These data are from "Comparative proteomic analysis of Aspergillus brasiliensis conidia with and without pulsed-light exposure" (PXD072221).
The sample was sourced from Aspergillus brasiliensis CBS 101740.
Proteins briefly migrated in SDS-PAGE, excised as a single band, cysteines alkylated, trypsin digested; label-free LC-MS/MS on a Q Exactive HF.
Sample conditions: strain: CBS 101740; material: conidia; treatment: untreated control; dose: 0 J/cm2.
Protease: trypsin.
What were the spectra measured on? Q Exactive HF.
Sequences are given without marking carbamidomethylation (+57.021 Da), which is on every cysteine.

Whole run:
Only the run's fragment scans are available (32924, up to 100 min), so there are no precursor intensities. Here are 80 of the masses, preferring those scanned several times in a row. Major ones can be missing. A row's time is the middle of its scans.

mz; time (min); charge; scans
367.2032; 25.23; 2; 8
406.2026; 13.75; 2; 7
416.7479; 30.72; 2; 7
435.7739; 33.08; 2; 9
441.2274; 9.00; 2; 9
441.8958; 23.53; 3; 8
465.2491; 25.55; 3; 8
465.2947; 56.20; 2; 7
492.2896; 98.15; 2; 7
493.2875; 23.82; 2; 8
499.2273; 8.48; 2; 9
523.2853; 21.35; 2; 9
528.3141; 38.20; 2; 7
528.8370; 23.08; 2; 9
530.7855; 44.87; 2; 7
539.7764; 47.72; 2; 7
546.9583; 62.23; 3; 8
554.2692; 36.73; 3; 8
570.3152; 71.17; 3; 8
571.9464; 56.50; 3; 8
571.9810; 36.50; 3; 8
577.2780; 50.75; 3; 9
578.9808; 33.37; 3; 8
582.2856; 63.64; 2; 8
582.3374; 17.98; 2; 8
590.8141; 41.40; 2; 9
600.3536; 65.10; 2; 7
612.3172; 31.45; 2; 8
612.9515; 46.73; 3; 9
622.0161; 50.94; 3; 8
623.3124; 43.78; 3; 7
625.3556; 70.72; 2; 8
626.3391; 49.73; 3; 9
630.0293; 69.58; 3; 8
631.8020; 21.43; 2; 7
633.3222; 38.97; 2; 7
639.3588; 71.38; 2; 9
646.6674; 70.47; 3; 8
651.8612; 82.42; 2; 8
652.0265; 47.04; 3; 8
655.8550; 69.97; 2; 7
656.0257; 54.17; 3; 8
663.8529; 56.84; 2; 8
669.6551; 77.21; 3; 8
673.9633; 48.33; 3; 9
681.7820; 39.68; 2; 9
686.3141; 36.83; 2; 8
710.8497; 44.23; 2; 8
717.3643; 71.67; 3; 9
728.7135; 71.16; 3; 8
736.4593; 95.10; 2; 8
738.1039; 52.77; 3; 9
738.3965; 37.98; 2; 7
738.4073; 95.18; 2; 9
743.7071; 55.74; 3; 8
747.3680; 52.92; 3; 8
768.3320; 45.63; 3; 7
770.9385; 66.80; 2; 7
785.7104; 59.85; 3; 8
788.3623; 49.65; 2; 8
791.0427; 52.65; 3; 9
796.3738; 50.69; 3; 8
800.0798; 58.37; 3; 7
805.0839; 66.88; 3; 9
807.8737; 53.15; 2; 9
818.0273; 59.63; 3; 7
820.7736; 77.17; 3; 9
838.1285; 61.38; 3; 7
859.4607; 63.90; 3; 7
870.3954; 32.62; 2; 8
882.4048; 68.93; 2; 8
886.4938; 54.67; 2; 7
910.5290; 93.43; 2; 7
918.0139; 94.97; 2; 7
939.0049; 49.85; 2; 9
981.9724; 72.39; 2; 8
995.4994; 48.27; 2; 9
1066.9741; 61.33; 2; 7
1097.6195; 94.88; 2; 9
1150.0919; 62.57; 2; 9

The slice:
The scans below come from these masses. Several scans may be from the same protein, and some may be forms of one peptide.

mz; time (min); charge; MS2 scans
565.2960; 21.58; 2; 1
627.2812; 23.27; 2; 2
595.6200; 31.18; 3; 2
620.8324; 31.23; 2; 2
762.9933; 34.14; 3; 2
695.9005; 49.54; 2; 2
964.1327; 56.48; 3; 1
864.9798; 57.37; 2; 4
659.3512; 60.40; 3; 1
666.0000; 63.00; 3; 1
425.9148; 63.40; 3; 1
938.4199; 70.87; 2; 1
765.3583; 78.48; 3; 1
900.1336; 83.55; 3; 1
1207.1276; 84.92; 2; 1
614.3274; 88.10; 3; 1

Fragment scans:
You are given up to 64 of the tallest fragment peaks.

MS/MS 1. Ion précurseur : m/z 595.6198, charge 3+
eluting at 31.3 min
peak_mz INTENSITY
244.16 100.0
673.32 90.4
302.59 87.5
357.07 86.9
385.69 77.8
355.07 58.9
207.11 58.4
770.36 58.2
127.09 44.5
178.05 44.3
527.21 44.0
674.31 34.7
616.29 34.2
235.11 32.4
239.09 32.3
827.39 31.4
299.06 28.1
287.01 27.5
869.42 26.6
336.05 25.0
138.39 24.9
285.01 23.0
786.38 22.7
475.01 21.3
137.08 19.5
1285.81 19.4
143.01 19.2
Peaks accounted for: 244.16 = y2 +PK, 616.29 = y6, 673.32 = y7 +G, 770.36 = y8 +P, 385.69 = y8++, 827.39 = y9 +G, 235.11 = b2 +SF, 786.38 = b7, 674.31 = y14-NH3++, 869.42 = b8-H2O, 207.11 = a2, 527.21 = internal-PGGEGE
Best hit: SFVSHDLTAGPGGEGEPK [0.90]
Source protein: Eukaryotic translation initiation factor 3 subunit B (PRT1, A0A1L9UT52)

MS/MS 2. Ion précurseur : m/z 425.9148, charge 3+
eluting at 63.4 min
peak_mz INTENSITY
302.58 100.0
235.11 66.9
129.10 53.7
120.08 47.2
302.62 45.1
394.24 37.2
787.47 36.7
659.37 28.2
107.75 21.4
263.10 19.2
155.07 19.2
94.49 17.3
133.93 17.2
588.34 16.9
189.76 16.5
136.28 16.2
Peaks accounted for: 659.37 = y5, 787.47 = y6 +K, 394.24 = y6++, 263.10 = b2 +DF, 235.11 = a2, 120.08 = immonium F
Best hit: DFLLKEELLR [0.90]
Source protein: ATP-dependent RNA helicase SUB2 (ASPBRDRAFT_129965, A0A1L9UE91)

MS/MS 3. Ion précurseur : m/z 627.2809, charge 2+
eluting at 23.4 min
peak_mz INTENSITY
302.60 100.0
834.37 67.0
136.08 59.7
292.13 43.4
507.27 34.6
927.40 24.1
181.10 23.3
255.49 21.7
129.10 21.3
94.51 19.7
Peaks accounted for: 507.27 = y4, 834.37 = y7 +PDD, 292.13 = b2 +YQ, 136.08 = immonium Y
Best hit: YQQPDDGFQR [0.90]
Source protein: Band 7 domain-containing protein (ASPBRDRAFT_26418, A0A1L9UWD1)

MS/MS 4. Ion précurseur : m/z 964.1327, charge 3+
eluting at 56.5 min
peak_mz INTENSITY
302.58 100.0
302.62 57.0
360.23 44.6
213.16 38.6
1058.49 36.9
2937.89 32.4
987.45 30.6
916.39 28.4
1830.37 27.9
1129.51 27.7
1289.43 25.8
Peaks accounted for: 987.45 = y10, 1058.49 = y11 +A, 1129.51 = y12 +A, 213.16 = b2 +VI, 360.23 = b3 +F
Best hit: VIFLPAM[Oxidation]NQTVQQQM[Oxidation]AAAENAGEGPSR [0.60]
Source protein: Band 7 domain-containing protein (ASPBRDRAFT_26418, A0A1L9UWD1), if the peptide is right

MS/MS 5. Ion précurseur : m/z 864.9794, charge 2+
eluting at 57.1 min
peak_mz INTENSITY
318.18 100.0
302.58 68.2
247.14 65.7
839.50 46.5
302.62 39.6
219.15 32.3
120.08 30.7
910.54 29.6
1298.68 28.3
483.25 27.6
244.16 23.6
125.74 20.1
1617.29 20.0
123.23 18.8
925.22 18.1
Peaks accounted for: 244.16 = y2 +PK, 839.50 = y9, 910.54 = y10 +A, 1298.68 = y14, 247.14 = b2 +FV, 318.18 = b3 +A, 219.15 = a2, 483.25 = internal-PSGAAV, 120.08 = immonium F
Best hit: FVAITTGEAPSGAAVLPK [0.90]
Source protein: Eukaryotic translation initiation factor 3 subunit B (PRT1, A0A1L9UT52)

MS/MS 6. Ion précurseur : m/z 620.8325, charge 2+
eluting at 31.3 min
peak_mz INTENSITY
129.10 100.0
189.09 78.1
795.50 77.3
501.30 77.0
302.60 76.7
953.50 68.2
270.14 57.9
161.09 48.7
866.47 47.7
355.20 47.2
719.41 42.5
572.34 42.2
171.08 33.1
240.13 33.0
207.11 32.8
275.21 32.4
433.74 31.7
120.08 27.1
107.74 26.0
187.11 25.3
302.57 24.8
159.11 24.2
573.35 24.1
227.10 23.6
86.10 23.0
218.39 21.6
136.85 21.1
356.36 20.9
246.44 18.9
Peaks accounted for: 275.21 = y2 +KK, 501.30 = y4 +PE, 572.34 = y5 +A, 719.41 = y6 +F, 866.47 = y7 +F, 433.74 = y7++, 953.50 = y8 +S, 189.09 = b2 +TS, 129.10 = y1-H2O, 171.08 = b2-H2O, 270.14 = b3-H2O, 161.09 = a2, 159.11 = internal-SV-CO, 187.11 = internal-SV, 227.10 = internal-PE, 355.20 = internal-PEK, 120.08 = immonium F
Best hit: TSVSFFAPEKK [0.99]
Source protein: Eukaryotic translation initiation factor 3 subunit B (PRT1, A0A1L9UT52)

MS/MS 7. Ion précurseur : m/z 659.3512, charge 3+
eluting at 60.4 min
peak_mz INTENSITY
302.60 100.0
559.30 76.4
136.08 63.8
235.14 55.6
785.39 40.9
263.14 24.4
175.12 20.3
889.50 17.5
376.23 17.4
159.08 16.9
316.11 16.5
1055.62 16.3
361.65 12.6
Peaks accounted for: 175.12 = y1 +R, 559.30 = y4 +PTW, 785.39 = y6 +PE, 263.14 = b2 +YV, 235.14 = a2, 136.08 = immonium Y
Best hit: YVILKDLTENPEPTWR selected as M+2 [0.90]
Source protein: D-xylose reductase [NAD(P)H] (ASPBRDRAFT_40027, A0A1L9USV6)

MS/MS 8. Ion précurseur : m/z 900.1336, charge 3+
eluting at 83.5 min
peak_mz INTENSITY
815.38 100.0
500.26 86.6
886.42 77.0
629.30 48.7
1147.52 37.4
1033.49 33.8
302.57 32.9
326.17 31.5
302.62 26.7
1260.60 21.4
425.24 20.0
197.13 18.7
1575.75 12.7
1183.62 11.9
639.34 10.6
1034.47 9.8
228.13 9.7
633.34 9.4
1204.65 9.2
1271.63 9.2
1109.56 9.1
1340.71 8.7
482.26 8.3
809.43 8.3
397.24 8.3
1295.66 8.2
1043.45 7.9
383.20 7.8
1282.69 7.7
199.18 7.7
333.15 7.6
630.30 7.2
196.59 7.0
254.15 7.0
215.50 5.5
Peaks accounted for: 500.26 = y5, 629.30 = y6 +E, 815.38 = y7 +W, 886.42 = y8 +A, 1033.49 = y9 +F, 1147.52 = y10 +N, 1260.60 = y11 +I, 1575.75 = y14 +DTV, 1271.63 = y23++, 254.15 = b3 +GVP, 482.26 = b5 +VE, 197.13 = internal-VP, 228.13 = internal-IN, 326.17 = internal-PVE, 333.15 = internal-NFA, 425.24 = internal-VPVE, 639.34 = internal-PVEVVD
Best hit: GVPVEVVDSLKDTVINFAWEPNGGR [0.90]
Source protein: Eukaryotic translation initiation factor 3 subunit B (PRT1, A0A1L9UT52)

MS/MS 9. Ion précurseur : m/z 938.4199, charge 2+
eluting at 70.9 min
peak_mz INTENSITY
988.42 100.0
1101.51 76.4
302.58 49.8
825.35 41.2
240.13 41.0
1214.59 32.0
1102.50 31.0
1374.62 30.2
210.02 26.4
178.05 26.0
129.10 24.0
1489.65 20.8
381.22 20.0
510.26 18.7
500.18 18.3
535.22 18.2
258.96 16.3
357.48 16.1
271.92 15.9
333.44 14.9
Peaks accounted for: 381.22 = y3 +AYK, 510.26 = y4 +E, 825.35 = y7 +DEA, 988.42 = y8 +Y, 1101.51 = y9 +L, 1214.59 = y10 +L, 1374.62 = y11 +C, 1489.65 = y12 +D, 129.10 = y1-H2O, 240.13 = b3-H2O
Best hit: GSIEDCLLYDEAEAYK [0.99]
Source protein: Rieske domain-containing protein (ASPBRDRAFT_43625, A0A1L9UKJ0)

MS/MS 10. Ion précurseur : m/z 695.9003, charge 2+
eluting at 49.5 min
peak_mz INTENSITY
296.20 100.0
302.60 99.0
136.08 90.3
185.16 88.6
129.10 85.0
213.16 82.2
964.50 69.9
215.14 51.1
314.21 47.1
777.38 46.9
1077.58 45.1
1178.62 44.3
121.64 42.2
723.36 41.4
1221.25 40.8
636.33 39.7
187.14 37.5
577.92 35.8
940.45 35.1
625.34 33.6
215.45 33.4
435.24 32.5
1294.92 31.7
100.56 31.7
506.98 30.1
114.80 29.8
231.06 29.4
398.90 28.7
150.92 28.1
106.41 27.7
Peaks accounted for: 636.33 = y5, 723.36 = y6 +S, 964.50 = y8 +LQ, 1077.58 = y9 +I, 1178.62 = y10 +T, 213.16 = b2 +IV, 314.21 = b3 +T, 129.10 = y1-H2O, 296.20 = b3-H2O, 185.16 = a2, 187.14 = internal-TI-CO, 215.14 = internal-TI, 136.08 = immonium Y
Best hit: IVTILQSPTQYK [0.90]
Source protein: Ribosomal protein S13p/S18e (ASPBRDRAFT_205622, A0A1L9UNP1)

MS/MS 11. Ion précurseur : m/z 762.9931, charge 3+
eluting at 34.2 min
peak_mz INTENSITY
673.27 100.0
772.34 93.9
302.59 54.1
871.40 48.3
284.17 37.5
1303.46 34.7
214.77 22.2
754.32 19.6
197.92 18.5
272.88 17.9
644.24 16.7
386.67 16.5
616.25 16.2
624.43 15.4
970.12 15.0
Peaks accounted for: 284.17 = y2 +HK, 616.25 = y5 +GCD, 673.27 = y6 +G, 772.34 = y7 +V, 386.67 = y7++, 871.40 = y8 +V, 1303.46 = b10, 754.32 = y7-H2O
Best hit: FTECDEKDDYLVVGGCDHK [0.90]
Source protein: Rieske domain-containing protein (ASPBRDRAFT_43625, A0A1L9UKJ0)

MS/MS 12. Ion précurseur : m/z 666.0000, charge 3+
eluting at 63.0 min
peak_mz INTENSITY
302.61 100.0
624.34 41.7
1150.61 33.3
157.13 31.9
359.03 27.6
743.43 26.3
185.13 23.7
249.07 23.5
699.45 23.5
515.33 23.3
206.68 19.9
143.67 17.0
Peaks accounted for: 515.33 = y4, 699.45 = y6 +AI, 185.13 = b2 +AL, 157.13 = a2
Best hit: ALSDGYM[Oxidation]PSTEQAIINLR selected as M+1 [0.60]
Source protein: Bactericidal permeability-increasing protein (ASPBRDRAFT_136066, A0A1L9U708), if the peptide is right

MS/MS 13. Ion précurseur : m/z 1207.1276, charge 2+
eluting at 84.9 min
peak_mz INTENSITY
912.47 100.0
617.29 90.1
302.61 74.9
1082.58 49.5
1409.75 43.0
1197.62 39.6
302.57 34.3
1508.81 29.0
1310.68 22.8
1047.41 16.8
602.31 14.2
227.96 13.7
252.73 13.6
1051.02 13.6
Peaks accounted for: 617.29 = y5, 912.47 = y8 +PVV, 1082.58 = y10 +GL, 1197.62 = y11 +D, 1310.68 = y12 +I, 1409.75 = y13 +V, 1508.81 = y14 +V
Best hit: LEEGLDTFVVIDGLPVVPEESR [0.90]
Source protein: Eukaryotic translation initiation factor 3 subunit B (PRT1, A0A1L9UT52)

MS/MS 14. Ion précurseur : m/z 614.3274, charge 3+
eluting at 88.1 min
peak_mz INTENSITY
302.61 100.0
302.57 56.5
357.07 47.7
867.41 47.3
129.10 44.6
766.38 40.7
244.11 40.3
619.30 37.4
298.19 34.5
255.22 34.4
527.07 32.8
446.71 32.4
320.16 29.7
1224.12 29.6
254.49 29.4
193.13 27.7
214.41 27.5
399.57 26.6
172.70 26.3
Peaks accounted for: 619.30 = y5, 766.38 = y6 +F, 867.41 = y7 +T, 320.16 = b3 +GVY, 129.10 = a2
Best hit: GVYLDTLLVTFVDETR [0.90]
Source protein: DNA damage-binding protein 1 (ASPBRDRAFT_122411, A0A1L9UP73)

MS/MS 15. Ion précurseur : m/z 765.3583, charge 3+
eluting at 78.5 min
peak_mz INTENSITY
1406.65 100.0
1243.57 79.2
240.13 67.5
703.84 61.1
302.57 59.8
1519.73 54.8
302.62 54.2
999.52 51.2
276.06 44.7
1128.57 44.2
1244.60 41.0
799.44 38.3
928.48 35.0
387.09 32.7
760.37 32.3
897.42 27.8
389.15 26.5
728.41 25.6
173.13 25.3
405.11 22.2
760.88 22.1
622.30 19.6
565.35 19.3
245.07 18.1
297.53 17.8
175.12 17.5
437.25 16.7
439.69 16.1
Relative to scan 9, the neutral mass is about 418.23 Da heavier. Moved by the same mass: scan 9's y3 to 799.44 (y6 here), y4 to 928.48 (y7 here), y7 to 1243.57 (y10 here), y8 to 1406.65 (y11 here), y9 to 1519.73 (y12 here).
Peaks accounted for: 175.12 = y1 +R, 437.25 = y3 +YV, 565.35 = y4 +K, 728.41 = y5 +Y, 799.44 = y6 +A, 928.48 = y7 +E, 999.52 = y8 +A, 1128.57 = y9 +E, 1243.57 = y10 +D, 622.30 = y10++, 1406.65 = y11 +Y, 703.84 = y11++, 1519.73 = y12 +L, 760.37 = y12++, 240.13 = b3-H2O, 245.07 = internal-ED, 276.06 = internal-DC, 387.09 = internal-EDC-H2O, 389.15 = internal-DCL, 405.11 = internal-EDC
Best hit: GSIEDCLLYDEAEAYKYVR [0.99]
Source protein: Rieske domain-containing protein (ASPBRDRAFT_43625, A0A1L9UKJ0)

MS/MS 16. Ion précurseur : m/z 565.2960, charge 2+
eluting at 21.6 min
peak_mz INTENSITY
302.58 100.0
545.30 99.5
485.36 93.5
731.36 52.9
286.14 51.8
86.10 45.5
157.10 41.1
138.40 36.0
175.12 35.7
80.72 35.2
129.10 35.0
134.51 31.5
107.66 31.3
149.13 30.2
Peaks accounted for: 175.12 = y1 +R, 545.30 = y5, 731.36 = y7 +GE, 157.10 = b2 +VG, 286.14 = b3 +E, 129.10 = a2, 86.10 = immonium L/I
Best hit: VGELGEPTTAR [0.99]
Source protein: DNA damage-binding protein 1 (ASPBRDRAFT_122411, A0A1L9UP73)

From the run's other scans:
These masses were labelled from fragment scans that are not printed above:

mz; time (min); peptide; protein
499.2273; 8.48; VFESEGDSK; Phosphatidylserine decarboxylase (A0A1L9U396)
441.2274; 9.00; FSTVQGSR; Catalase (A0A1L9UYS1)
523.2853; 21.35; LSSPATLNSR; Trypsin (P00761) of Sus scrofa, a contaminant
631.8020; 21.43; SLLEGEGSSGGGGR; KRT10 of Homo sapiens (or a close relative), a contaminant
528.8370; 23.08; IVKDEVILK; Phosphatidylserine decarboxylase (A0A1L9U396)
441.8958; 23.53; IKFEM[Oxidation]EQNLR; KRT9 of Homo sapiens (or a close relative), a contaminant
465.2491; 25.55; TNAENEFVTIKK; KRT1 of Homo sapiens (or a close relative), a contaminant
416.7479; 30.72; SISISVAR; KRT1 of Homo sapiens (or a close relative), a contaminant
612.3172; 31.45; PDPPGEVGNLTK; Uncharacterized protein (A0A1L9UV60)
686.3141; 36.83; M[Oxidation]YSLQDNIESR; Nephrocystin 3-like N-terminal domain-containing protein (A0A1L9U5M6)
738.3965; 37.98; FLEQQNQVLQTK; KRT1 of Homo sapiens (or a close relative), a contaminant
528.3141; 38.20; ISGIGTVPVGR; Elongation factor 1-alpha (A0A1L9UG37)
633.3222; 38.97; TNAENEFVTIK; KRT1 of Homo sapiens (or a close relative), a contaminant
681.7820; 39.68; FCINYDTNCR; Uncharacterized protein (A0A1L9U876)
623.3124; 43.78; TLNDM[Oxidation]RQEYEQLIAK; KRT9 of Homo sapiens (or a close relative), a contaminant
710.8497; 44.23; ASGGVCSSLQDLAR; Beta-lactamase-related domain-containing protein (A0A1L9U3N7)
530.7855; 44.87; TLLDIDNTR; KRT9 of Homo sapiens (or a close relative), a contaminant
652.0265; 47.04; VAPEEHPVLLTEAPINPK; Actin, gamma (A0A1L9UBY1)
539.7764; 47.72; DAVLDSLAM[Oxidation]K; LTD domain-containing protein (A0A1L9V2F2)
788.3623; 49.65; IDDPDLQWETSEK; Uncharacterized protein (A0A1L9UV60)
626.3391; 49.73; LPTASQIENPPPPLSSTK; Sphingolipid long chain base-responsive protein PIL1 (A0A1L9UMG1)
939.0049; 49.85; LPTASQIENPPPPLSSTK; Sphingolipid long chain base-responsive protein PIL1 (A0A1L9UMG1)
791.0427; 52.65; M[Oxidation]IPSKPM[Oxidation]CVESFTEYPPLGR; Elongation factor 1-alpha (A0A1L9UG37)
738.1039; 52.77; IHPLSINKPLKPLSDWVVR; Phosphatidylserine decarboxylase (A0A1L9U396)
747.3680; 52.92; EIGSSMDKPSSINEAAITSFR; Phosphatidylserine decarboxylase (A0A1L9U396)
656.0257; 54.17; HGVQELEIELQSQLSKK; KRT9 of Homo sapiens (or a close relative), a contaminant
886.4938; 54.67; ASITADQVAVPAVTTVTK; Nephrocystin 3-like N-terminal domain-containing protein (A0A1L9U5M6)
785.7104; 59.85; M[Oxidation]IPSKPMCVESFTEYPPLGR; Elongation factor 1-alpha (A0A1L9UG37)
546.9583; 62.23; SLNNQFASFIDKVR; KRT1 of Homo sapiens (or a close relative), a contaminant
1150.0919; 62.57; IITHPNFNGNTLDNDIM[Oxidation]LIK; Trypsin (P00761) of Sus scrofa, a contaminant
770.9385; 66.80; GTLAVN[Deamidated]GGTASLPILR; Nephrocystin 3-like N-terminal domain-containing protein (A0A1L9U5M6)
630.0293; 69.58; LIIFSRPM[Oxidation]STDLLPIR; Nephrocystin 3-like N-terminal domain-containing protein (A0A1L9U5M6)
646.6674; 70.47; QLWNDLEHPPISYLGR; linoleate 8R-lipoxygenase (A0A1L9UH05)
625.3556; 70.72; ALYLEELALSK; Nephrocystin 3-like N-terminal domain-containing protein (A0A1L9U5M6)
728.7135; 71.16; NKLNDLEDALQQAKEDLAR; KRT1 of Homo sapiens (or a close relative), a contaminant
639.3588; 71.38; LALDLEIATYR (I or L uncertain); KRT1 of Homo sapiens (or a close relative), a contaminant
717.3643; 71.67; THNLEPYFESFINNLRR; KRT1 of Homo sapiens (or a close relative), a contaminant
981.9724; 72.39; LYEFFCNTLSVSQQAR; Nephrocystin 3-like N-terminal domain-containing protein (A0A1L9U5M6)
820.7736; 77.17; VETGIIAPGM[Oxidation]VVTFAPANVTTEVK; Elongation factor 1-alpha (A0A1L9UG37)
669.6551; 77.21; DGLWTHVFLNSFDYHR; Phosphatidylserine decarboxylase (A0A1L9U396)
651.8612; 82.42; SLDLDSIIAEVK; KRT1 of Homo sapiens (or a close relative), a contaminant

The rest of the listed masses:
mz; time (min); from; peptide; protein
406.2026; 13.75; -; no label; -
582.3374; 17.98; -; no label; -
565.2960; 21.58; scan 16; VGELGEPTTAR; DNA damage-binding protein 1 (A0A1L9UP73)
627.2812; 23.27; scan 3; YQQPDDGFQR; Band 7 domain-containing protein (A0A1L9UWD1)
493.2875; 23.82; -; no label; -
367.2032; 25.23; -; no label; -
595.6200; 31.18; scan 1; SFVSHDLTAGPGGEGEPK; PRT1
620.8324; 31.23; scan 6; TSVSFFAPEKK; PRT1
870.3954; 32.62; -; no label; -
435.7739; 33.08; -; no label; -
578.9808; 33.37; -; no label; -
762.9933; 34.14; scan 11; FTECDEKDDYLVVGGCDHK; Rieske domain-containing protein (A0A1L9UKJ0)
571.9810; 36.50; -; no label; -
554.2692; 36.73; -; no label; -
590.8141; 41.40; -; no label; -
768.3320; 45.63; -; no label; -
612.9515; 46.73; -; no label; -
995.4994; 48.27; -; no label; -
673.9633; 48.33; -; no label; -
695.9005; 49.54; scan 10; IVTILQSPTQYK; Ribosomal protein S13p/S18e (A0A1L9UNP1)
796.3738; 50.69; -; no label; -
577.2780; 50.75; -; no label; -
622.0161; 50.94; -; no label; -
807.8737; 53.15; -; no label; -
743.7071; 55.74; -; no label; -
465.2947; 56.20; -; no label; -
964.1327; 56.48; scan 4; VIFLPAM[Oxidation]NQTVQQQM[Oxidation]AAAENAGEGPSR (uncertain); Band 7 domain-containing protein (A0A1L9UWD1), if the peptide is right
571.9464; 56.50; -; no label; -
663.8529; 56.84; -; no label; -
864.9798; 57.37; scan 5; FVAITTGEAPSGAAVLPK; PRT1
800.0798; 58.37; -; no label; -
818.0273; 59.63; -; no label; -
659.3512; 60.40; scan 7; YVILKDLTENPEPTWR selected as M+2; D-xylose reductase [NAD(P)H] (A0A1L9USV6)
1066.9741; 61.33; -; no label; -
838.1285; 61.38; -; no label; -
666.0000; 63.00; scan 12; ALSDGYM[Oxidation]PSTEQAIINLR selected as M+1 (uncertain); Bactericidal permeability-increasing protein (A0A1L9U708), if the peptide is right
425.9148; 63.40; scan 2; DFLLKEELLR; ATP-dependent RNA helicase SUB2 (A0A1L9UE91)
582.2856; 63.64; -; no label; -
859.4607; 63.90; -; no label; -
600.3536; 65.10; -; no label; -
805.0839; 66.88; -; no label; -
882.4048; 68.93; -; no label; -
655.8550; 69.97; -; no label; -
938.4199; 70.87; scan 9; GSIEDCLLYDEAEAYK; Rieske domain-containing protein (A0A1L9UKJ0)
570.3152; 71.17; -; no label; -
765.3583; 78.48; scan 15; GSIEDCLLYDEAEAYKYVR; Rieske domain-containing protein (A0A1L9UKJ0)
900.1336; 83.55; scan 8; GVPVEVVDSLKDTVINFAWEPNGGR; PRT1
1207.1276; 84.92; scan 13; LEEGLDTFVVIDGLPVVPEESR; PRT1
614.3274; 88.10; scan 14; GVYLDTLLVTFVDETR; DNA damage-binding protein 1 (A0A1L9UP73)
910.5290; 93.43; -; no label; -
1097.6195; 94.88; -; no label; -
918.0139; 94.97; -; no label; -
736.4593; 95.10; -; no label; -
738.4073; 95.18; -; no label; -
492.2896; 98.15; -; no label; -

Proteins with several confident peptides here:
- Scans 1, 5, 6, 8 and 13: 5 peptides of Eukaryotic translation initiation factor 3 subunit B (PRT1, A0A1L9UT52). These scans cover residues 34-55, 287-304 and 447-500 of its 740 residues.
- Scans 9, 11 and 15: 3 peptides of Rieske domain-containing protein (ASPBRDRAFT_43625, A0A1L9UKJ0). These scans cover residues 282-319 of its 539 residues.
- Scans 14 and 16: 2 peptides of DNA damage-binding protein 1 (ASPBRDRAFT_122411, A0A1L9UP73). These scans cover residues 166-176 and 448-463 of its 1140 residues.